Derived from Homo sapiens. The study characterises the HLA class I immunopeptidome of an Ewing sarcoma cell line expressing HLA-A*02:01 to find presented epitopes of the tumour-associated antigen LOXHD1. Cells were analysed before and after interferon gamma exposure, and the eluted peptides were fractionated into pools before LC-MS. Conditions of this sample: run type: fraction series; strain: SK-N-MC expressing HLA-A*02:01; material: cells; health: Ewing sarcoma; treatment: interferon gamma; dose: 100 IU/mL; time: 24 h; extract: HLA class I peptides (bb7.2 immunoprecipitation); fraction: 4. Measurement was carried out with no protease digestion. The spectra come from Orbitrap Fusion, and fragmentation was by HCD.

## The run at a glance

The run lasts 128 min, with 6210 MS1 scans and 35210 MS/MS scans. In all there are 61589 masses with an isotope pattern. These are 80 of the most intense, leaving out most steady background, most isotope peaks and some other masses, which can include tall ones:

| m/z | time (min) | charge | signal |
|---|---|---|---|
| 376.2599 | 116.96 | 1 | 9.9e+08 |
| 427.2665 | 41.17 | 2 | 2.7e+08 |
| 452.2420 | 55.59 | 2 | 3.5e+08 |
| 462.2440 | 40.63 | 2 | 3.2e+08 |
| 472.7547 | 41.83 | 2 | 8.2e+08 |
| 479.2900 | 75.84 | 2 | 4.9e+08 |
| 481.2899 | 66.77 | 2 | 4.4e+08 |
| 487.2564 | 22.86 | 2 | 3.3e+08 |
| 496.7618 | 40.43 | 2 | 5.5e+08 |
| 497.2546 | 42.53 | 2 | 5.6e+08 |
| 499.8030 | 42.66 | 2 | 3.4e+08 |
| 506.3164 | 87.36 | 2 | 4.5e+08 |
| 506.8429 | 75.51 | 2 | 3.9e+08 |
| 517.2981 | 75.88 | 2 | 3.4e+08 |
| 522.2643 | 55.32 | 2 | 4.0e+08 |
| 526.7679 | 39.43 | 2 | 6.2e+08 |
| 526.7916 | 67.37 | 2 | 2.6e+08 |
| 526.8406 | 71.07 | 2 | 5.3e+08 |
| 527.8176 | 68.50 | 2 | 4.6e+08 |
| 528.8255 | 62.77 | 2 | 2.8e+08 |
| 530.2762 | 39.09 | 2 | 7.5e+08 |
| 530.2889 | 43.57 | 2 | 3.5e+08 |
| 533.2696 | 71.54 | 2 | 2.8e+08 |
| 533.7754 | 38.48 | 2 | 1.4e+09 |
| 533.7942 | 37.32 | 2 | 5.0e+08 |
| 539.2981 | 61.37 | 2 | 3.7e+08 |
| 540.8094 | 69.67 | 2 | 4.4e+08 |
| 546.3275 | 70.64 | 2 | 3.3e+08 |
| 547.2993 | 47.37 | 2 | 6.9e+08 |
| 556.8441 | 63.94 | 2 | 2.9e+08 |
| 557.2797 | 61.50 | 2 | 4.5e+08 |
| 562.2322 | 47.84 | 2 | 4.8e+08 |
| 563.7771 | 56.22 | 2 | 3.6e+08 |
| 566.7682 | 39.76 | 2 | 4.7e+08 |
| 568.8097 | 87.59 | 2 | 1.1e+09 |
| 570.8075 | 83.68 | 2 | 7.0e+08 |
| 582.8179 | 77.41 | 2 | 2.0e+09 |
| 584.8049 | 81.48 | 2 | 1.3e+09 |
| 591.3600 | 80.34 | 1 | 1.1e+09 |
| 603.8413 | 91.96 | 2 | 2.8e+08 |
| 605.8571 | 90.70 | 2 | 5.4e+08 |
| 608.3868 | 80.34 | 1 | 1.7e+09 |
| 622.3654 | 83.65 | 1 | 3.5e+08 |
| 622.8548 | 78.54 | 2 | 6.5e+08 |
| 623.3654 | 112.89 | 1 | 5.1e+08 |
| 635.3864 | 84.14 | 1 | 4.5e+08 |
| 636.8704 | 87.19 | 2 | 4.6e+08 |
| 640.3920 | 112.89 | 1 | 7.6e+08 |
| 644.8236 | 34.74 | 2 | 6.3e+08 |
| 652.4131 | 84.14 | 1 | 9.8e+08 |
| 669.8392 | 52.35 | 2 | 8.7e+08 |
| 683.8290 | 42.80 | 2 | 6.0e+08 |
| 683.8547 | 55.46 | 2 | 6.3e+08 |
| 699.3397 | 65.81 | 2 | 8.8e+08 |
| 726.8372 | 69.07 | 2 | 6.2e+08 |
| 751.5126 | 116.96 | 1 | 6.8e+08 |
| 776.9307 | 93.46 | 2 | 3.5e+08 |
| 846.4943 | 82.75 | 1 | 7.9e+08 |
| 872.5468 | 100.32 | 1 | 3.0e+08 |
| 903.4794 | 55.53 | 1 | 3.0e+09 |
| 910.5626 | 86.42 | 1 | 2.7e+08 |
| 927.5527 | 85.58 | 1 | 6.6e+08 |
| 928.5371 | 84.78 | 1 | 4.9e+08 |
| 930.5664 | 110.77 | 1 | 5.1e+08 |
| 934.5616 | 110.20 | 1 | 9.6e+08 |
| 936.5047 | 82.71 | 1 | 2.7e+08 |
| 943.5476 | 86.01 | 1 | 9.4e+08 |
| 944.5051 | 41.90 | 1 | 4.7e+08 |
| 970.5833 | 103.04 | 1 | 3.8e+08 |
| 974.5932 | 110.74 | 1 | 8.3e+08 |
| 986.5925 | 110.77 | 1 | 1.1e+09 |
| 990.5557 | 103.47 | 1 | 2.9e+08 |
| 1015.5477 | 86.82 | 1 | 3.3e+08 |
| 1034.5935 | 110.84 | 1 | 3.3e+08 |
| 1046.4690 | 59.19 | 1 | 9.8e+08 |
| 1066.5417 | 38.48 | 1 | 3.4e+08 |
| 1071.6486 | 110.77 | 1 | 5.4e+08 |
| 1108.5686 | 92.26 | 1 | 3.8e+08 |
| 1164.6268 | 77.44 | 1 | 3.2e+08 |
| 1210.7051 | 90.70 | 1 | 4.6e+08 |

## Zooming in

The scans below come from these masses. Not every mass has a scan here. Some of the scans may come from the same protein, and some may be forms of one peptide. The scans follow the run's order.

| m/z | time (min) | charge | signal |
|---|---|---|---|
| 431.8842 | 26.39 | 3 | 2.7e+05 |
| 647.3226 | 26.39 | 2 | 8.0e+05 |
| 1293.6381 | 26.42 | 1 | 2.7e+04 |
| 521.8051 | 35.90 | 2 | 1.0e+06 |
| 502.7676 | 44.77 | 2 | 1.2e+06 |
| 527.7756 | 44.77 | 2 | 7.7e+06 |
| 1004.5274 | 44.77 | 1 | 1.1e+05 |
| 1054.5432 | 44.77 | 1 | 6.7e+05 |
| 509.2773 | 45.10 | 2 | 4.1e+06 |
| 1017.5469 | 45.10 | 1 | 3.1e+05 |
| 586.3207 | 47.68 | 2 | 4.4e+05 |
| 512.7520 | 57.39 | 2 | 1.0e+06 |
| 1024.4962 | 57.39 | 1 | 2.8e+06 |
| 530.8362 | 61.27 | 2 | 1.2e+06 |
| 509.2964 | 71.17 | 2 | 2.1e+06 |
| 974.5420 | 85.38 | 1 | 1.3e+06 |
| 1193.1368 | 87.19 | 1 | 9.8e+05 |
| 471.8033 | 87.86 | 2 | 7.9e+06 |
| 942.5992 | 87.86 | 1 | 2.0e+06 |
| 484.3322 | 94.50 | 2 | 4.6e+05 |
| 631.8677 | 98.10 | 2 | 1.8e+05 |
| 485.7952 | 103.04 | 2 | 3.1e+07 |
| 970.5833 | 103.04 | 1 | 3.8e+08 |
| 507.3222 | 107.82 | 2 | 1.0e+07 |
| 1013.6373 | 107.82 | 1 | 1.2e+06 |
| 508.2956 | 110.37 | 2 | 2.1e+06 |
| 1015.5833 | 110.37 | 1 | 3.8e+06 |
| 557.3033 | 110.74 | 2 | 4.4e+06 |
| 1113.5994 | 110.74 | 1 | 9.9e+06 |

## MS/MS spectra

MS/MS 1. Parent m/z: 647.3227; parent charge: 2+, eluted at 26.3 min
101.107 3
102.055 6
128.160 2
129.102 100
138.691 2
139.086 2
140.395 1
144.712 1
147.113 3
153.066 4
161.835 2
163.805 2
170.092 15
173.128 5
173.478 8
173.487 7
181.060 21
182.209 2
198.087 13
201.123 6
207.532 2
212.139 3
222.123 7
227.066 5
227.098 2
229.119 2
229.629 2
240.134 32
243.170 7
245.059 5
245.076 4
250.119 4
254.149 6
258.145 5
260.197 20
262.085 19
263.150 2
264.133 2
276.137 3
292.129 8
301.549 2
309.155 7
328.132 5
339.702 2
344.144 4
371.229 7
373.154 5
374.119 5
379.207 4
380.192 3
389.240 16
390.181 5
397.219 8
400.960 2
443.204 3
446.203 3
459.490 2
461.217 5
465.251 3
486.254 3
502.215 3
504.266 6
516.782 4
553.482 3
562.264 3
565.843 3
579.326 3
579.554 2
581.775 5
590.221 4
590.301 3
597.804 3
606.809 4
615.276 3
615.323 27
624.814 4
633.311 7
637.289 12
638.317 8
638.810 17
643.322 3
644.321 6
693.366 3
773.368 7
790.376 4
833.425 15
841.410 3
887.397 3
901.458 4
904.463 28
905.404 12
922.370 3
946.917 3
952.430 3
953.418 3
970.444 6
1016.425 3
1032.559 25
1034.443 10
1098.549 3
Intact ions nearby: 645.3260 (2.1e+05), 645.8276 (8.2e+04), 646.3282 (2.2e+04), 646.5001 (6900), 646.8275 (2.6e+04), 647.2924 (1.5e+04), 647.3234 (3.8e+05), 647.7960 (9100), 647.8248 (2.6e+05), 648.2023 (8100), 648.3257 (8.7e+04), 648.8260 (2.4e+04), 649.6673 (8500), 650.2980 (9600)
Ions assigned:
ion	m/z
y2+	260.197
y3+	389.240
y4+	504.266
y5+	633.311
y7+	833.425
y8+	904.463
y9+	1032.559
y9++	516.782
y10++	590.301
b2+	262.085
b3+	390.181
b4+	461.217
b5+	562.264
b7+	790.376
b8+	905.404
b9+	1034.443
b10++	581.775
y2-NH3+	243.170
y3-H2O+	371.229
y4-H2O+	486.254
b2-CH4SO+	198.087
b2-NH3+	245.059
b3-NH3+	373.154
b4-CH4SO+	397.219
b4-H2O+	443.204
b6-H2O+	643.322
b8-CH4SO+	841.410
b8-H2O+	887.397
b9-CH4SO+	970.444
b10-CH4SO+	1098.549
precursor-CH4SO++	615.323
precursor-H2O++	638.317
precursor-NH3++	638.810
int VED	344.144
int EDE	374.119
int EDEK	502.215
Imm-K	101.107
Imm-E	102.055
Shortlist:
- NM[Oxidation]KATVEDEKL (prob. 0.99)
From: Heat shock cognate 71 kDa protein (HSPA8, P11142)

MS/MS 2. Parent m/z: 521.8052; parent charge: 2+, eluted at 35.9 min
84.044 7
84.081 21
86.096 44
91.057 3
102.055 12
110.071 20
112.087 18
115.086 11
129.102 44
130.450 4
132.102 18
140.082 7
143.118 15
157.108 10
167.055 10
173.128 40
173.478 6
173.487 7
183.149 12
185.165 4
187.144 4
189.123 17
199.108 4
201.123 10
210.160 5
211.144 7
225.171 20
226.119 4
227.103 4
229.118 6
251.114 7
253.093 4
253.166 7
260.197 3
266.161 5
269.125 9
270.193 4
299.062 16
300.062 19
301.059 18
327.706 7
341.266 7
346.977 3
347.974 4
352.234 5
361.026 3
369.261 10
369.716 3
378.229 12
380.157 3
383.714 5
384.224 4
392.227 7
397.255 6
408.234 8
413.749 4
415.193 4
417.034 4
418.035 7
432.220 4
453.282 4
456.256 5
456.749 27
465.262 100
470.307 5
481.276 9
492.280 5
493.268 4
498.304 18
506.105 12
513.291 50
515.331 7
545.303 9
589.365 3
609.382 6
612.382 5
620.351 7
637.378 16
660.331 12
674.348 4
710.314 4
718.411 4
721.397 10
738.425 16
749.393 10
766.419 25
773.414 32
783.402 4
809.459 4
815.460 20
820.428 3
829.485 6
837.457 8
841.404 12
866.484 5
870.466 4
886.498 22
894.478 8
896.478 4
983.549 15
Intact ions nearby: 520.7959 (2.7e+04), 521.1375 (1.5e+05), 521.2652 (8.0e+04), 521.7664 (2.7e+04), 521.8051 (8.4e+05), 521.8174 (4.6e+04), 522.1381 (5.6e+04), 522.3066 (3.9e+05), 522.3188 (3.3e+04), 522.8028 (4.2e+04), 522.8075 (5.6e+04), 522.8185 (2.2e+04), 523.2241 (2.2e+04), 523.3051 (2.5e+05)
Ions assigned:
ion	m/z
y1+	132.102
y2+	189.123
y5+	545.303
y6+	674.348
y7+	773.414
y8+	886.498
b2+	270.193
b3+	369.261
b4+	498.304
b5++	327.706
b6++	392.227
b8++	456.256
b2-NH3+	253.166
b3-NH3+	352.234
b4-NH3+	481.276
b5-NH3+	637.378
b6-NH3+	766.419
b6-NH3++	383.714
b7-NH3+	837.457
b8-NH3+	894.478
a3+	341.266
a4+	470.307
precursor-NH3++	513.291
int ERE	415.193
Imm-E-H2O	84.044
Imm-L/I	86.096
Imm-E	102.055
Imm-R-NH3	112.087
Shortlist:
- RLVEREAGL (prob. 0.99)
From: AP-5 complex subunit zeta-1 (AP5Z1, O43299)

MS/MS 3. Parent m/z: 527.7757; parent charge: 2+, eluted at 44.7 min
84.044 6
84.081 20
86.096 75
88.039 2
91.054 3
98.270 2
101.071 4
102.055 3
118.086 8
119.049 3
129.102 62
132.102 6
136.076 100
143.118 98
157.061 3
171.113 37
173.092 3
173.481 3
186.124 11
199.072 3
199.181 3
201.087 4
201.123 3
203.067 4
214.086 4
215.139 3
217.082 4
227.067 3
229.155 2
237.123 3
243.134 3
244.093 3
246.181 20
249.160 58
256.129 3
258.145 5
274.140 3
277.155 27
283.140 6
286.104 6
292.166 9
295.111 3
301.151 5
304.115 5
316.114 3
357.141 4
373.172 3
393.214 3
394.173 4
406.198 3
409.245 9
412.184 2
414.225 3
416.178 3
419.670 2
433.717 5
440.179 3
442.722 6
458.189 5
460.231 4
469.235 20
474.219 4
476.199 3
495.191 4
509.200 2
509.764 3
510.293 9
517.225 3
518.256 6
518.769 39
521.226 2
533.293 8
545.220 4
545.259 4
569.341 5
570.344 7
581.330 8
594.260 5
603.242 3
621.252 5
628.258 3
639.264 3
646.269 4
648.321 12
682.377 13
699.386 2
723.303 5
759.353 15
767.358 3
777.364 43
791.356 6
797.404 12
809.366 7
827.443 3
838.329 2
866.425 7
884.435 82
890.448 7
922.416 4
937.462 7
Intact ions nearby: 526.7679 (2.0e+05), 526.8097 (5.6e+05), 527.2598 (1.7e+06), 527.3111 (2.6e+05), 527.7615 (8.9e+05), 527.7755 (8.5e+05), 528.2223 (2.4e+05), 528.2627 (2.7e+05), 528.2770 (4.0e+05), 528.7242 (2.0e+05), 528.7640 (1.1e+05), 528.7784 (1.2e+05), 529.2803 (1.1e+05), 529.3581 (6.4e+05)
Ions assigned:
ion	m/z
y1+	118.086
y2+	246.181
y3+	409.245
y4+	510.293
y5+	581.330
y6+	682.377
y7+	797.404
y8+	884.435
y8++	442.722
b2+	171.113
b3+	258.145
b4+	373.172
b5+	474.219
b6+	545.259
b8+	809.366
b9+	937.462
b9++	469.235
y2-NH3+	229.155
y8-H2O+	866.425
y8-H2O++	433.717
b8-H2O+	791.356
b9-H2O++	460.231
a2+	143.118
precursor-H2O++	518.769
int TA	173.092
int DT-H2O	199.072
int LS	201.123
int SD	203.067
int DT	217.082
int TAT-H2O	256.129
int TAT	274.140
int SDT-H2O	286.104
int YK	292.166
int SDT	304.115
int TYK	393.214
Imm-K-NH3	84.081
Imm-L/I	86.096
Imm-D	88.039
Imm-Y	136.076
Shortlist:
- GLSDTATYKV (prob. 0.99)
From: Protein AF1q (MLLT11, Q13015)
Further peaks fit a co-eluting peptide: FM[Oxidation]AEVEDQA, charge 2, m/z 528.22; its peaks: b2+ 295.111, b4+ 495.191, b5+ 594.260, b6+ 723.303, b7+ 838.329

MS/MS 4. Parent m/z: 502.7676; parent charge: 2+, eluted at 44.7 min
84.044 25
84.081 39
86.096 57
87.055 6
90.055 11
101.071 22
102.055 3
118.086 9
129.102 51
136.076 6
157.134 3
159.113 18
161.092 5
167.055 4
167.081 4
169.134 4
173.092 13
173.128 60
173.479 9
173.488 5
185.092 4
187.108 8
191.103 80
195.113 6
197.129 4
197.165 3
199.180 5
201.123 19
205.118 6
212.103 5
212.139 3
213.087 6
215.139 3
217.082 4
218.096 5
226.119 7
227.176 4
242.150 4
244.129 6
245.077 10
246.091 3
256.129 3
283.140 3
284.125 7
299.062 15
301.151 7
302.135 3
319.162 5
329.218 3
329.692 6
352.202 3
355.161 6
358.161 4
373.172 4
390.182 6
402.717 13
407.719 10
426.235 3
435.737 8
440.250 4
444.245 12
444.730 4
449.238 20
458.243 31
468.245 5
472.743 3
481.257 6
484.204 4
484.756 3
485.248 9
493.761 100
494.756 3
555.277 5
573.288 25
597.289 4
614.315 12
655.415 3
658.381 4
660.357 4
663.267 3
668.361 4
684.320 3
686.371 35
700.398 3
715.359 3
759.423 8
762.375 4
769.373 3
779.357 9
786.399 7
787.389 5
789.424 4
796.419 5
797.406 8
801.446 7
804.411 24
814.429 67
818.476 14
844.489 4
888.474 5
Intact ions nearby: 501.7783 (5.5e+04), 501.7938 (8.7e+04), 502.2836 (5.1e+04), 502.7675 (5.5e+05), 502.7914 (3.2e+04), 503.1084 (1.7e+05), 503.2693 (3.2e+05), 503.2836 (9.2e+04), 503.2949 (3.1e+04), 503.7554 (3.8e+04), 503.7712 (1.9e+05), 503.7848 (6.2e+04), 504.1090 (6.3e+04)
Ions assigned:
ion	m/z
y1+	90.055
y2+	191.103
y3+	319.162
y7+	804.411
b2+	201.123
b3+	329.218
b4+	444.245
b5+	573.288
b6+	686.371
b7+	814.429
b7++	407.719
b8++	458.243
y2-H2O+	173.092
y3-H2O+	301.151
y3-NH3+	302.135
y7-H2O+	786.399
y7-NH3+	787.389
b4-H2O+	426.235
b5-H2O+	555.277
b6-H2O+	668.361
b7-H2O+	796.419
b7-NH3+	797.406
b8-H2O++	449.238
a2+	173.128
a6+	658.381
precursor-H2O++	493.761
int DE-CO	217.082
int LQ	242.150
int KD	244.129
int DE	245.077
int KDE-H2O	355.161
int DEL	358.161
int KDE	373.172
Imm-E-H2O	84.044
Imm-K-NH3	84.081
Imm-L/I	86.096
Imm-Q	101.071
Imm-E	102.055
Shortlist:
- SLKDELQTA (prob. 0.99)
From: Myosin phosphatase Rho-interacting protein (MPRIP, Q6WCQ1)

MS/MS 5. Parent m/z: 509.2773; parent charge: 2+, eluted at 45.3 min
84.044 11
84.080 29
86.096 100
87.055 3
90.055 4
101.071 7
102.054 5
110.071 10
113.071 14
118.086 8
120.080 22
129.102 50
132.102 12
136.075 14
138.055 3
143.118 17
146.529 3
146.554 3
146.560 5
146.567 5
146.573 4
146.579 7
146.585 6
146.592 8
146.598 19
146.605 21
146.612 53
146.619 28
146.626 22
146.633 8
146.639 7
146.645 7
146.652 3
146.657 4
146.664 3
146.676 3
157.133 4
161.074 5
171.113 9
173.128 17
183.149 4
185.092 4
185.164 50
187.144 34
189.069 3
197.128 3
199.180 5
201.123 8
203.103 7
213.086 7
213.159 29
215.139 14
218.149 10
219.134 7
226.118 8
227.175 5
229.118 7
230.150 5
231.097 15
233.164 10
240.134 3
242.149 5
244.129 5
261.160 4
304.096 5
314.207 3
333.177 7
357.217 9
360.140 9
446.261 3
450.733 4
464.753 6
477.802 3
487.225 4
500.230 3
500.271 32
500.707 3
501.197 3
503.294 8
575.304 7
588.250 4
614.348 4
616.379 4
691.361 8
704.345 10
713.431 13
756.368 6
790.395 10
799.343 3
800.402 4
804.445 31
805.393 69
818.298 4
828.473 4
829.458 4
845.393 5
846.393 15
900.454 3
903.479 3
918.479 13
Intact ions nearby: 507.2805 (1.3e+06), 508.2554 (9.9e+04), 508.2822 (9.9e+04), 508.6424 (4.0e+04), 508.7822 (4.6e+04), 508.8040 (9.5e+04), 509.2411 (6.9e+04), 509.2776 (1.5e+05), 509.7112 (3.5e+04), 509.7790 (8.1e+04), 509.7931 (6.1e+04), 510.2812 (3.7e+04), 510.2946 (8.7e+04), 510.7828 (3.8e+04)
Ions assigned:
ion	m/z
y1+	90.055
y2+	218.149
y3+	333.177
y4+	446.261
y5+	575.304
y6+	704.345
y7+	805.393
y8+	918.479
b2+	213.159
b3+	314.207
b7+	800.402
b8++	464.753
y2-NH3+	201.123
y8-H2O++	450.733
a2+	185.164
precursor-H2O++	500.271
int TEE	360.140
Imm-E-H2O	84.044
Imm-K-NH3	84.080
Imm-L/I	86.096
Imm-E	102.054
Shortlist:
- VLTEELDKA (prob. 0.99)
From: Cell division cycle protein 27 homolog (CDC27, P30260)

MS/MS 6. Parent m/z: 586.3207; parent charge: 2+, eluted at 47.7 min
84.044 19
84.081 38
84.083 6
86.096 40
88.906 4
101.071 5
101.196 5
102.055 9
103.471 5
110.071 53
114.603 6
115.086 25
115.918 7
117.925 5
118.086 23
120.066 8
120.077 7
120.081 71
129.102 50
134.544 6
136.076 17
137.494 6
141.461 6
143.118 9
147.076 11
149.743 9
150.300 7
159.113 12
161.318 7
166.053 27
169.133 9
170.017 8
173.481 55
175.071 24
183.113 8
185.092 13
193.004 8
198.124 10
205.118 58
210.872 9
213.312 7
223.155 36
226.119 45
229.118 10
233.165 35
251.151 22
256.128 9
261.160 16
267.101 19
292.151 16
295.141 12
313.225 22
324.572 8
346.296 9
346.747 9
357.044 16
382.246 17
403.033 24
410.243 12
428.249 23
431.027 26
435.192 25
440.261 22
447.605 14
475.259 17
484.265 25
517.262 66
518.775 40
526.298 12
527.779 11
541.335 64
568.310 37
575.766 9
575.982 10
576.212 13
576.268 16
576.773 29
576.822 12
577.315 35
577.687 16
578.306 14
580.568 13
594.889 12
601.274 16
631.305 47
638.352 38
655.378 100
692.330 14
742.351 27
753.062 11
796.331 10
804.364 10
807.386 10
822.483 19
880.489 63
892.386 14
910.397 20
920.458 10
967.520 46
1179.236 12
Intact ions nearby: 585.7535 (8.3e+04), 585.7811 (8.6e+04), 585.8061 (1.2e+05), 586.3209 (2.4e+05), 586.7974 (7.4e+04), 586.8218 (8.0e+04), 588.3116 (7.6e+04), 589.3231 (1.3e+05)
Ions assigned:
ion	m/z
y1+	118.086
y2+	205.118
y3+	292.151
y5+	517.262
y6+	631.305
b3+	313.225
b4+	428.249
b5+	541.335
b6+	655.378
b8+	880.489
b9+	967.520
b9++	484.265
b10++	527.779
b2-NH3+	183.113
b4-H2O+	410.243
b6-NH3+	638.352
b9-H2O++	475.259
b10-H2O++	518.775
precursor-H2O++	577.315
Imm-Q-NH3	84.044
Imm-K-NH3	84.081
Imm-L/I	86.096
Imm-Q	101.071
Shortlist:
- KALDINPQSSV (prob. 0.99)
From: Cell division cycle protein 27 homolog (CDC27, P30260)

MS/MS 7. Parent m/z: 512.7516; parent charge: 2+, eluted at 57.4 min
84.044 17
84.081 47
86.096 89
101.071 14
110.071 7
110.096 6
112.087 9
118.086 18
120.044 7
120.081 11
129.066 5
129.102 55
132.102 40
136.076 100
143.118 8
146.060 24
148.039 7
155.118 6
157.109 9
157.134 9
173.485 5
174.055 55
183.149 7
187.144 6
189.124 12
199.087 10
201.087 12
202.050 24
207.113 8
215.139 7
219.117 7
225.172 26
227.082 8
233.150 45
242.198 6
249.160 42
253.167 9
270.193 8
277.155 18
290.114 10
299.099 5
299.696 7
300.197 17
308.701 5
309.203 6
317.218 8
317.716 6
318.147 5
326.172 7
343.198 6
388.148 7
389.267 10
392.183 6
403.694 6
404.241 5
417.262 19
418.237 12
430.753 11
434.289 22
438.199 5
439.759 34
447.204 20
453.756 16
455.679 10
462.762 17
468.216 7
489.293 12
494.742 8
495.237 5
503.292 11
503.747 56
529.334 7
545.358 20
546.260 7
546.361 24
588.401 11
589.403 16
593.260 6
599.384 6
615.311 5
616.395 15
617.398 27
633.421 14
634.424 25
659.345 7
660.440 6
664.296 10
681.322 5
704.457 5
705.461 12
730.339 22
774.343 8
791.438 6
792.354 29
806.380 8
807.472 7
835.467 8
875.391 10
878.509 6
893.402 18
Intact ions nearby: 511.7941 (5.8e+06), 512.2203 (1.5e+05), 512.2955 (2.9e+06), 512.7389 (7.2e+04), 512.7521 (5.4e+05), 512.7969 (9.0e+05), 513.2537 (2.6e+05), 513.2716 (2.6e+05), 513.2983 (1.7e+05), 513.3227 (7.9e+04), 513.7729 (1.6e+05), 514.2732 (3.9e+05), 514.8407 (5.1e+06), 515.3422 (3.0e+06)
Ions assigned:
ion	m/z
y1+	132.102
y2+	233.150
b2+	277.155
b3+	392.183
b6+	593.260
b7+	664.296
b8+	792.354
b9+	893.402
y2-H2O+	215.139
y3-H2O+	343.198
y7-H2O+	615.311
y8-H2O+	730.339
b8-H2O+	774.343
b9-H2O+	875.391
a2+	249.160
precursor-H2O++	503.747
Imm-Q-NH3	84.044
Imm-L/I	86.096
Imm-Q	101.071
Imm-Y	136.076
Shortlist:
- YLDGSGAQTL (prob. 0.99)
From: Low-density lipoprotein receptor-related protein 5 (LRP5, O75197) (or a close relative)

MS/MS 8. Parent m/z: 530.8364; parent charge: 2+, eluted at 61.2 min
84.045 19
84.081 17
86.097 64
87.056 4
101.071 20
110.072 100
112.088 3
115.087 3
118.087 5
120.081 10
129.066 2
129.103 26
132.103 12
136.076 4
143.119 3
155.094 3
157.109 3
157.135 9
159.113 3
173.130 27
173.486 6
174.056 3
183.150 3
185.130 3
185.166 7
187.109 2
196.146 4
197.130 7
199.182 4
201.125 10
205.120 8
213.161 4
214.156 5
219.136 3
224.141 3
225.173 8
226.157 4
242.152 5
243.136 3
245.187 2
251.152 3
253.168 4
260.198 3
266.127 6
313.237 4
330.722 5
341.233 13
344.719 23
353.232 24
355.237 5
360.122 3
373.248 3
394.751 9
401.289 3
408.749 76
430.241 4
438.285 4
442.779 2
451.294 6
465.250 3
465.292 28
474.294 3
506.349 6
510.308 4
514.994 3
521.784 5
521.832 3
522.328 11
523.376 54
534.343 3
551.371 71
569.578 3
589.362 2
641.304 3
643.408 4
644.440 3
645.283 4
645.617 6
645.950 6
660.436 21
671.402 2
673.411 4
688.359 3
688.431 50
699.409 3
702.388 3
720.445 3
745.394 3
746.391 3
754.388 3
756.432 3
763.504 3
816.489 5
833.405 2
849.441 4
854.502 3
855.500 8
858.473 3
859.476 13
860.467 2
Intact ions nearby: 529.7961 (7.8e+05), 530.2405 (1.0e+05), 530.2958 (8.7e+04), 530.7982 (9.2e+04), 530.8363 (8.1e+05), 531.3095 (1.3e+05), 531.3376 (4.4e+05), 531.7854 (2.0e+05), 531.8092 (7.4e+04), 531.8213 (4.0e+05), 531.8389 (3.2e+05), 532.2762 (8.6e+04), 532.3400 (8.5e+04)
Ions assigned:
ion	m/z
y1+	132.103
y2+	245.187
y3+	373.248
y4+	510.308
y6+	720.445
b3+	341.233
b4+	438.285
b5+	551.371
b6+	688.431
b6++	344.719
b7+	816.489
b7++	408.749
b8++	465.292
y3-H2O+	355.237
b2-NH3+	253.168
b5-NH3+	534.343
b6-NH3+	671.402
a3+	313.237
a5+	523.376
a6+	660.436
precursor-H2O++	521.832
precursor-NH3++	522.328
int LA-CO	157.135
int LA	185.130
int QL-CO	214.156
int QL	242.152
int LH	251.152
int HQ	266.127
Imm-Q-NH3	84.045
Imm-L/I	86.097
Imm-Q	101.071
Imm-H	110.072
Imm-R-NH3	112.088
Shortlist:
- RLAPLHQLL (prob. 0.99)
From: AP-5 complex subunit zeta-1 (AP5Z1, O43299)

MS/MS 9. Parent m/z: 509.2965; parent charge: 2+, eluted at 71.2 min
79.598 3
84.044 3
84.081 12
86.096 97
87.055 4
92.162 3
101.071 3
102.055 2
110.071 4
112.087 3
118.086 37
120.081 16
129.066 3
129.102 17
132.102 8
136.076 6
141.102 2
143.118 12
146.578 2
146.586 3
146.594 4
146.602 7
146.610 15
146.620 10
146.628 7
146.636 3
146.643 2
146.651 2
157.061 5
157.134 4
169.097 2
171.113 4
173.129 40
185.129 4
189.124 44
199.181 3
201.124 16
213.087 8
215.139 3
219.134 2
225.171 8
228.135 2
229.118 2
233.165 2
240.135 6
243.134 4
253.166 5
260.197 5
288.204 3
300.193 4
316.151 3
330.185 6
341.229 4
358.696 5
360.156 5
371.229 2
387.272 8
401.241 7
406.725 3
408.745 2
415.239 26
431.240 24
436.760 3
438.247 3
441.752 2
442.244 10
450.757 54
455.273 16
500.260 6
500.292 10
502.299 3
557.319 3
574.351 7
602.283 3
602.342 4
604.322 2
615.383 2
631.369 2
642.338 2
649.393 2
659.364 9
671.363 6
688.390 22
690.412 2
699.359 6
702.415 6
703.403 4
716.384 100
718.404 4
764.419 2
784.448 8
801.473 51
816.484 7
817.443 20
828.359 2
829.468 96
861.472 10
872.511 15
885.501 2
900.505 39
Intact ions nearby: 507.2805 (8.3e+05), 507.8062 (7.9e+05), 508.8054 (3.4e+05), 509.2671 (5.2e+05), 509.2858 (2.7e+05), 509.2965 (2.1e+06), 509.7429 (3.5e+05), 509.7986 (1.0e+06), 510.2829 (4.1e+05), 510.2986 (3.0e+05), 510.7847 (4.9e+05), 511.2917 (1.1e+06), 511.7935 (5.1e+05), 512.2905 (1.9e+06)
Ions assigned:
ion	m/z
y1+	118.086
y2+	189.124
b3+	341.229
b4+	455.273
b5+	602.342
b6+	659.364
b6++	330.185
b7+	716.384
b7++	358.696
b8+	829.468
b8++	415.239
b9+	900.505
b9++	450.757
y2-H2O+	171.113
b2-NH3+	253.166
b4-NH3+	438.247
b6-NH3+	642.338
b7-NH3+	699.359
b8-NH3++	406.725
b9-H2O++	441.752
b9-NH3++	442.244
a6+	631.369
a7+	688.390
a8+	801.473
a9+	872.511
precursor-H2O++	500.292
int LA-CO	157.134
int LA	185.129
int GGL	228.135
Imm-L/I	86.096
Imm-N	87.055
Imm-R-NH3	112.087
Imm-F	120.081
Shortlist:
- RLANFGGLAV (prob. 0.99)
From: Atypical kinase COQ8B, mitochondrial (COQ8B, Q96D53) (or a close relative)
Further peaks fit a co-eluting peptide: SLDSLDLRV, charge 2, m/z 509.28; its peaks: b2+ 201.124, b3+ 316.151, y3+ 387.272, y4+ 502.299, y5+ 615.383, y6+ 702.415, y7+ 817.443

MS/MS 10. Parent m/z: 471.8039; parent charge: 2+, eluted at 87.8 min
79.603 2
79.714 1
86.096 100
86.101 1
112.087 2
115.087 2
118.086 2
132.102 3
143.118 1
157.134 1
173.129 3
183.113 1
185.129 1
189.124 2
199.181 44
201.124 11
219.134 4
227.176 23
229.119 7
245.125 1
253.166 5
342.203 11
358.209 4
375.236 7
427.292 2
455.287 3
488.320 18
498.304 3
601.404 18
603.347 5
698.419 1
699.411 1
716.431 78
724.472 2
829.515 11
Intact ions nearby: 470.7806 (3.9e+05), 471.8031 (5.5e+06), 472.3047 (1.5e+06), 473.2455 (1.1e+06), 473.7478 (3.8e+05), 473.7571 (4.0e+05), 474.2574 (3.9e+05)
Ions assigned:
ion	m/z
y1+	132.102
y2+	219.134
y3+	375.236
y4+	488.320
y5+	601.404
y6+	716.431
y7+	829.515
b2+	227.176
b3+	342.203
b4+	455.287
b6+	724.472
y2-H2O+	201.124
y3-NH3+	358.209
y6-H2O+	698.419
y6-NH3+	699.411
a2+	199.181
a4+	427.292
int LD	229.119
int DIIR	498.304
Imm-L/I	86.096
Imm-R-NH3	112.087
Shortlist:
- LLDIIRSL (prob. 0.99)
From: Acyl-CoA 6-desaturase (FADS2, O95864)

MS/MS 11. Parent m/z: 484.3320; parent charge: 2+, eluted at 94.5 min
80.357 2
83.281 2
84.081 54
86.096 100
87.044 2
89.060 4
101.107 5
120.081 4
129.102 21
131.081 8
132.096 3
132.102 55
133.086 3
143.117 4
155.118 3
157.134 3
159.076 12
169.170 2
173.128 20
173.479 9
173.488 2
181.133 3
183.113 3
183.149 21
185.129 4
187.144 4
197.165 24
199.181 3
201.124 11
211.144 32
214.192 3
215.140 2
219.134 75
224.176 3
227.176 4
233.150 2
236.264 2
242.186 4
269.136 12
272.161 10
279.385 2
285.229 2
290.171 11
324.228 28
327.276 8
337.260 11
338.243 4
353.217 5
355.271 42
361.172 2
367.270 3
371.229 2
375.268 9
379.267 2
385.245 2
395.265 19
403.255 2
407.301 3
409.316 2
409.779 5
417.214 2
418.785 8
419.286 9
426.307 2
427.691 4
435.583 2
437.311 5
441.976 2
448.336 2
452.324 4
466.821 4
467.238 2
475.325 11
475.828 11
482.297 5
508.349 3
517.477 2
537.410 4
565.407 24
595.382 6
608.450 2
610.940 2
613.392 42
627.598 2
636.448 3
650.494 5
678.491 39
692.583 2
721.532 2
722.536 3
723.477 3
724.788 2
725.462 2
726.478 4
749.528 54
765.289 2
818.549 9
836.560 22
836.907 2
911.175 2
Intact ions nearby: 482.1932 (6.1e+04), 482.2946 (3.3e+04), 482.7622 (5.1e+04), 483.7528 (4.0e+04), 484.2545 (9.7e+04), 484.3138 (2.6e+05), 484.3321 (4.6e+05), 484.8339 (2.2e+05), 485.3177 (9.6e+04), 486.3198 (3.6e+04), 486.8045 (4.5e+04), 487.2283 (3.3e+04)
Ions assigned:
ion	m/z
y1+	132.102
y2+	219.134
y3+	290.171
y4+	403.255
y6+	613.392
y7+	726.478
b2+	242.186
b3+	355.271
b4+	452.324
b5+	565.407
b6+	678.491
b7+	749.528
b7++	375.268
b8+	836.560
b8++	418.785
y2-H2O+	201.124
y3-H2O+	272.161
y4-H2O+	385.245
y6-H2O+	595.382
b2-H2O+	224.176
b3-H2O+	337.260
b3-NH3+	338.243
b8-H2O+	818.549
b8-H2O++	409.779
a1+	101.107
a2+	214.192
a3+	327.276
a5+	537.410
a6+	650.494
a7+	721.532
precursor-H2O++	475.325
int AS-CO	131.081
int LA-CO	157.134
int AS	159.076
int LP-CO	183.149
int LA	185.129
int IL-CO	199.181
int LP	211.144
int IL	227.176
int ILP	324.228
int PLLA	395.265
int ILPL	437.311
int PLLAS	482.297
Imm-K-NH3	84.081
Imm-L/I	86.096
b8++ isotope	419.286
precursor-H2O++ isotope	475.828
Shortlist:
- KILPLLASL (prob. 0.99)
From: Lysine-specific demethylase 5B (KDM5B, Q9UGL1)

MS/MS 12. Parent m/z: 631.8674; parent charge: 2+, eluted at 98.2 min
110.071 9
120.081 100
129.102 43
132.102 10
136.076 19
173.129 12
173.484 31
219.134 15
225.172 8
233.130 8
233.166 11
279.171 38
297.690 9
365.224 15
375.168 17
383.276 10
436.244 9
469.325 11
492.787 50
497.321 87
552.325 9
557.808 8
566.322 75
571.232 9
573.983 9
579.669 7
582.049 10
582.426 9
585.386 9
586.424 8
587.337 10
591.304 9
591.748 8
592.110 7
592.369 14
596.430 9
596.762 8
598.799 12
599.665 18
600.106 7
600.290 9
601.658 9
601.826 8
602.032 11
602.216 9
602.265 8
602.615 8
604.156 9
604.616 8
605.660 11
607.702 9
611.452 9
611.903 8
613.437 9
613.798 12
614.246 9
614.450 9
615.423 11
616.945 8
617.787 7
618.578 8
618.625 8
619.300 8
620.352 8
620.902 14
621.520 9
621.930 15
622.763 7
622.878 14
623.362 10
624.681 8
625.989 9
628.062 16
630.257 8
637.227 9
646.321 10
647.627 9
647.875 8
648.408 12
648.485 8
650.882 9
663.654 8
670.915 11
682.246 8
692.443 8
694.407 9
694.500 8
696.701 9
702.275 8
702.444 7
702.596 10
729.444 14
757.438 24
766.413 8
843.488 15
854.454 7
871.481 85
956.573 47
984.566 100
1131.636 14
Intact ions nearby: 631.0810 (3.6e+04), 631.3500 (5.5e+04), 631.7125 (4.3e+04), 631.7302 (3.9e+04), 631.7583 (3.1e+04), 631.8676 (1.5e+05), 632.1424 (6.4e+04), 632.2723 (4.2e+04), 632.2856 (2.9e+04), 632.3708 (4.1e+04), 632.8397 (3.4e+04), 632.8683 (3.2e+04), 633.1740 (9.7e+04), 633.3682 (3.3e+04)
Ions assigned:
ion	m/z
y1+	132.102
y2+	279.171
y6+	766.413
b3+	383.276
b4+	497.321
b5++	297.690
b6+	757.438
b7+	871.481
b7++	436.244
b8+	984.566
b8++	492.787
b9+	1131.636
b9++	566.322
b7-NH3+	854.454
b9-NH3++	557.808
a4+	469.325
a6+	729.444
a7+	843.488
a8+	956.573
int NPY	375.168
Imm-F	120.081
Imm-Y	136.076
Shortlist:
- RILNPYNLFL (prob. 0.95)
From: Lysine-specific demethylase 5B (KDM5B, Q9UGL1)

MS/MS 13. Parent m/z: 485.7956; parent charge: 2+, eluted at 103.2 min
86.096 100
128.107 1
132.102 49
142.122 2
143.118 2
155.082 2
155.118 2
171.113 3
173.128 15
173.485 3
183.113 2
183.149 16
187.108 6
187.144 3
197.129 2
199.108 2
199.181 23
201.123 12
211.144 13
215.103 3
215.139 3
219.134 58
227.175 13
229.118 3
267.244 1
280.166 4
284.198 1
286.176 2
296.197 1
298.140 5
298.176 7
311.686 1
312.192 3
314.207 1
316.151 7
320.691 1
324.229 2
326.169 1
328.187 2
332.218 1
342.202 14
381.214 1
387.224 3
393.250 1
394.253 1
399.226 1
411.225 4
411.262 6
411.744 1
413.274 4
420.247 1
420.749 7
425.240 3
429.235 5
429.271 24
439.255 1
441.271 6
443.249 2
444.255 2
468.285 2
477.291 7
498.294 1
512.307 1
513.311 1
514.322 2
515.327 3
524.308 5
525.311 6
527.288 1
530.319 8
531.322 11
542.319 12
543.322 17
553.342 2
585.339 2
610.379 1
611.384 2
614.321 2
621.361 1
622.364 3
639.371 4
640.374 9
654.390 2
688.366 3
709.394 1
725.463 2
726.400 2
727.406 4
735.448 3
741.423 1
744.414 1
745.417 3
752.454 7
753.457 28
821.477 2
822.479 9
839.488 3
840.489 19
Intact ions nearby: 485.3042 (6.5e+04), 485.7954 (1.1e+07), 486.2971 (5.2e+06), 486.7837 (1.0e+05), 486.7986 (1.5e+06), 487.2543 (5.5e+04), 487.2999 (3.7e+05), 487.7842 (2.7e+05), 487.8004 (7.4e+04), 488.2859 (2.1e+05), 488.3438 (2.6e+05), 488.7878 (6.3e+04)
Ions assigned:
ion	m/z
y1+	132.102
y2+	219.134
y3+	332.218
y4+	429.271
y5+	530.319
y7+	744.414
b2+	227.175
b3+	342.202
b4+	441.271
b5+	542.319
b6+	639.371
b7+	752.454
b8+	839.488
y2-H2O+	201.123
y4-H2O+	411.262
y5-H2O+	512.307
y7-H2O+	726.400
b5-H2O+	524.308
b6-H2O+	621.361
b8-H2O+	821.477
a2+	199.181
a3+	314.207
a4+	413.274
a5+	514.322
int TP-CO	171.113
int PL-CO	183.149
int DV-CO	187.108
int TP	199.108
int PL	211.144
int DV	215.103
int LD	229.118
int VTP-H2O	280.166
int DVT-H2O	298.140
int VTP	298.176
int TPL	312.192
int DVT	316.151
int LDV	328.187
int TPLS	399.226
int LDVT	429.235
Imm-L/I	86.096
Shortlist:
- LLDVTPLSL (prob. 0.99)
From: Heat shock cognate 71 kDa protein (HSPA8, P11142) (or a close relative)

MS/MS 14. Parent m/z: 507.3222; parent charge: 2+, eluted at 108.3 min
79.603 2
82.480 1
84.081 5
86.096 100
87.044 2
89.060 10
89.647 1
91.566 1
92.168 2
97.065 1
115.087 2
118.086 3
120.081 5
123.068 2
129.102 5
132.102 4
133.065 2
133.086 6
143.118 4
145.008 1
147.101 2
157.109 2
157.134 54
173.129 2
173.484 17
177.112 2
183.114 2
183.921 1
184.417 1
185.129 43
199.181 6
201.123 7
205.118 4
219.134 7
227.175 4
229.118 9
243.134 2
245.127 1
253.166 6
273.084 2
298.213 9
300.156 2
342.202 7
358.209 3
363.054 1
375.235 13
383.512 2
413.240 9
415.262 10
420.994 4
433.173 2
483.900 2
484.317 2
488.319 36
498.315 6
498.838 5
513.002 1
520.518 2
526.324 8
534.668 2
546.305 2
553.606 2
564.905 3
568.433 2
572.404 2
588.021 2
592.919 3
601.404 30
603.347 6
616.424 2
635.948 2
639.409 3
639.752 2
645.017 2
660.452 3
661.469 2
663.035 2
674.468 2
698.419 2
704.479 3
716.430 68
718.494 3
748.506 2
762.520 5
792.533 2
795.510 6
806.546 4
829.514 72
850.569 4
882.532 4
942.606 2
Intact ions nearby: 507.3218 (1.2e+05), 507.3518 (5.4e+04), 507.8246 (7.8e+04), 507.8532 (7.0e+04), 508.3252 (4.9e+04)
Relative to scan 10, this peptide measures about 71.04 Da heavier. Recurring here: scan 10's y1+, y2+, y3+, y4+, y5+, y6+ and y7+. Moved by the same mass: that scan's b2+ to 298.213 (b3+ here), b3+ to 413.240 (b4+ here), b4+ to 526.324 (b5+ here), b6+ to 795.510 (b7+ here).
Ions assigned:
ion	m/z
y1+	132.102
y2+	219.134
y3+	375.235
y4+	488.319
y5+	601.404
y6+	716.430
y7+	829.514
y7++	415.262
y8+	942.606
b2+	185.129
b3+	298.213
b4+	413.240
b5+	526.324
b6+	639.409
b7+	795.510
y2-H2O+	201.123
y3-NH3+	358.209
y6-H2O+	698.419
a2+	157.134
precursor-H2O++	498.315
int LL-CO	199.181
int LL	227.175
int LD	229.118
int LLD	342.202
Imm-L/I	86.096
Shortlist:
- ALLDIIRSL (prob. 0.99)
From: Acyl-CoA 6-desaturase (FADS2, O95864)

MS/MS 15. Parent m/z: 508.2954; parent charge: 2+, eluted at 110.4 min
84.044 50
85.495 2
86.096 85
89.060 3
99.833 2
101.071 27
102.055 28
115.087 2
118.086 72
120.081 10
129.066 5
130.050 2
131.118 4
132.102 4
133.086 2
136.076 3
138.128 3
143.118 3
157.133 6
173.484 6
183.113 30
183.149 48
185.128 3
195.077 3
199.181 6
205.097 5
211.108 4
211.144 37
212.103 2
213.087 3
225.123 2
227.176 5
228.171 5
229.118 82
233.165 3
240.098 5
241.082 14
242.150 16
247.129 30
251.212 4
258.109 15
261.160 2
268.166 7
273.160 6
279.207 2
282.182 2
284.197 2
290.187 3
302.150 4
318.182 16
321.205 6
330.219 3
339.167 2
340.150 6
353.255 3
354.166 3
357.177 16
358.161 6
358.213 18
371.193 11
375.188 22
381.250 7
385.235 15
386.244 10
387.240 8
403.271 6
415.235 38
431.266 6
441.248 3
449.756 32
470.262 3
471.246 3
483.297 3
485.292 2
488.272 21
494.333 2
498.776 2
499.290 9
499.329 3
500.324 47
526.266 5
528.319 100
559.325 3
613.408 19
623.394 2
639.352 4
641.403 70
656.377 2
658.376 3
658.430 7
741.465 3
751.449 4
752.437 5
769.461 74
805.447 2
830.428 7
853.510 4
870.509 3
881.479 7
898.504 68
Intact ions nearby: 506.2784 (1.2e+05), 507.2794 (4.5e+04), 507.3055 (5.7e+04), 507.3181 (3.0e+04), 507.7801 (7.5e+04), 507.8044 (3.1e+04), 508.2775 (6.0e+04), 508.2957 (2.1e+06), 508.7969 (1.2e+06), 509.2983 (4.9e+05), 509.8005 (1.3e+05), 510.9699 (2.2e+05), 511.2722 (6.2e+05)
Ions assigned:
ion	m/z
y1+	118.086
y2+	247.129
y3+	375.188
y4+	488.272
y6+	658.376
y7+	805.447
b2+	211.144
b3+	358.213
b4+	415.235
b5+	528.319
b6+	641.403
b7+	769.461
b8+	898.504
y2-H2O+	229.118
y3-H2O+	357.177
y3-NH3+	358.161
y4-H2O+	470.262
y4-NH3+	471.246
b6-H2O+	623.394
b7-H2O+	751.449
b7-NH3+	752.437
b8-NH3+	881.479
a2+	183.149
a3+	330.219
a4+	387.240
a5+	500.324
a6+	613.408
a7+	741.465
a8+	870.509
precursor-H2O++	499.290
int LL-CO	199.181
int FG	205.097
int LL	227.176
int LF-CO	233.165
int QE-H2O	240.098
int LQ	242.150
int QE	258.109
int LF	261.160
int GLL	284.197
int LFG	318.182
int LQE	371.193
int LFGL	431.266
Imm-E-H2O	84.044
Imm-L/I	86.096
Imm-Q	101.071
Imm-E	102.055
Imm-F	120.081
Shortlist:
- PLFGLLQEV (prob. 0.99)
From: Nucleolus and neural progenitor protein (NEPRO, Q6NW34)

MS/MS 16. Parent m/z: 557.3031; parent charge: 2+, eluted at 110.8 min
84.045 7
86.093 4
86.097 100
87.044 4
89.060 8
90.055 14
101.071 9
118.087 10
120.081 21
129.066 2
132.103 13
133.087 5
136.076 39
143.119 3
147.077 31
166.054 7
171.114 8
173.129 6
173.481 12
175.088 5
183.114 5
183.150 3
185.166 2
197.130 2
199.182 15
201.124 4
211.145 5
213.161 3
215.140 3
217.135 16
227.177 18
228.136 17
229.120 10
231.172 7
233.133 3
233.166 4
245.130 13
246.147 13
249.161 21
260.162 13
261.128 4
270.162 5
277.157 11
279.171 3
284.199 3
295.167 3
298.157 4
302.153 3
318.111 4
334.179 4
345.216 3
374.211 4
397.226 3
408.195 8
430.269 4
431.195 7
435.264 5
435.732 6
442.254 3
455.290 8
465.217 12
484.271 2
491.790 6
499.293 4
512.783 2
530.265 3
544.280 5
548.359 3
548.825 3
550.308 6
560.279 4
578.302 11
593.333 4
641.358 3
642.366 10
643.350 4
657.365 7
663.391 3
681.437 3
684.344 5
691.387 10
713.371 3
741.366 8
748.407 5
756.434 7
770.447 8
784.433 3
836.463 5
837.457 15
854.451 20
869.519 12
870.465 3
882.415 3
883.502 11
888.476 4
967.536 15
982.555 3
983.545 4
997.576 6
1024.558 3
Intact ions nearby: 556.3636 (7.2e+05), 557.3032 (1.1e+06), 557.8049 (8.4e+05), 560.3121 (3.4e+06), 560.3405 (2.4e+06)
Ions assigned:
ion	m/z
y1+	90.055
y2+	147.077
y3+	260.162
y5+	430.269
y6+	593.333
y8+	837.457
b2+	277.157
b3+	374.211
b5+	684.344
b6+	741.366
b7+	854.451
b8+	967.536
b9+	1024.558
y2-H2O+	129.066
a2+	249.161
a6+	713.371
int GIL	284.199
int YGI	334.179
int PFY	408.195
int PFYG	465.217
int PFYGI	578.302
int PFYGIL	691.387
Imm-L/I	86.097
Imm-F	120.081
Imm-Y	136.076
Shortlist:
- YIPFYGILGA (prob. 0.99)
From: Acyl-CoA 6-desaturase (FADS2, O95864)

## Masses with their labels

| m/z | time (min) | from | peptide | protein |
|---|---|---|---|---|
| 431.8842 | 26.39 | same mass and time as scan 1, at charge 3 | NM[Oxidation]KATVEDEKL | HSPA8 |
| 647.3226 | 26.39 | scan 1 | NM[Oxidation]KATVEDEKL | HSPA8 |
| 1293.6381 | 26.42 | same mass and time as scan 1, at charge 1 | NM[Oxidation]KATVEDEKL | HSPA8 |
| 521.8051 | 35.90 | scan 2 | RLVEREAGL | AP5Z1 |
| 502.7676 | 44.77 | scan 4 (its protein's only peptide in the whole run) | SLKDELQTA | MPRIP (rests on one peptide) |
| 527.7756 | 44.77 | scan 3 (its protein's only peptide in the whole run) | GLSDTATYKV | MLLT11 (rests on one peptide) |
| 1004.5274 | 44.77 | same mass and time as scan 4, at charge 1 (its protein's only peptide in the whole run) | SLKDELQTA | MPRIP (rests on one peptide) |
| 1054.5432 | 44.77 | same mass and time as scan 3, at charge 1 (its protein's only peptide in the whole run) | GLSDTATYKV | MLLT11 (rests on one peptide) |
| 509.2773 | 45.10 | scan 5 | VLTEELDKA | CDC27 |
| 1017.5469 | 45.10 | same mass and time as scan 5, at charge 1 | VLTEELDKA | CDC27 |
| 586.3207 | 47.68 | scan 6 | KALDINPQSSV | CDC27 |
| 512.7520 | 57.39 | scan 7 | YLDGSGAQTL | LRP5 (or a close relative) |
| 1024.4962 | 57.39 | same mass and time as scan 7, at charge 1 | YLDGSGAQTL | LRP5 (or a close relative) |
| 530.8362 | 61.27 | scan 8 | RLAPLHQLL | AP5Z1 |
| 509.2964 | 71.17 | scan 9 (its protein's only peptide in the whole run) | RLANFGGLAV | COQ8B (or a close relative) (rests on one peptide) |
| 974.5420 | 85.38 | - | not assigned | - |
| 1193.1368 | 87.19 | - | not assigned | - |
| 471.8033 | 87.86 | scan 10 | LLDIIRSL | FADS2 |
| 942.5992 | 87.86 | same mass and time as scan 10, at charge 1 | LLDIIRSL | FADS2 |
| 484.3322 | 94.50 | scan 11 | KILPLLASL | KDM5B |
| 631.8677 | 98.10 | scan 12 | RILNPYNLFL | KDM5B |
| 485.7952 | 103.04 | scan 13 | LLDVTPLSL | HSPA8 (or a close relative) |
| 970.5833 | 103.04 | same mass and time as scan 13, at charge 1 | LLDVTPLSL | HSPA8 (or a close relative) |
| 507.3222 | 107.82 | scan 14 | ALLDIIRSL | FADS2 |
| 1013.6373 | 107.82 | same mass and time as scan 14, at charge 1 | ALLDIIRSL | FADS2 |
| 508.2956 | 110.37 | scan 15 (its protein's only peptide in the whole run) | PLFGLLQEV | NEPRO (rests on one peptide) |
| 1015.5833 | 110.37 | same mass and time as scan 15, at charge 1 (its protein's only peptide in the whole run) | PLFGLLQEV | NEPRO (rests on one peptide) |
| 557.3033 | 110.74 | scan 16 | YIPFYGILGA | FADS2 |
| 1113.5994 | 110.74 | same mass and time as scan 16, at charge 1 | YIPFYGILGA | FADS2 |

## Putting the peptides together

- Scans 1 and 13: 2 peptides of Heat shock cognate 71 kDa protein (HSPA8, P11142). These scans cover residues 393-401 and 548-558 of its 646 residues. 1 of the peptides could also come from a close relative.
- Scans 2 and 8: 2 peptides of AP-5 complex subunit zeta-1 (AP5Z1, O43299). These scans cover residues 532-540 and 796-804 of its 807 residues.
- Scans 5 and 6: 2 peptides of Cell division cycle protein 27 homolog (CDC27, P30260). These scans cover residues 612-620 and 660-670 of its 824 residues.
- Scans 10, 14 and 16: 3 peptides of Acyl-CoA 6-desaturase (FADS2, O95864). These scans cover residues 310-319 and 422-430 of its 444 residues.
- Scans 11 and 12: 2 peptides of Lysine-specific demethylase 5B (KDM5B, Q9UGL1). These scans cover residues 177-186 and 1231-1239 of its 1544 residues.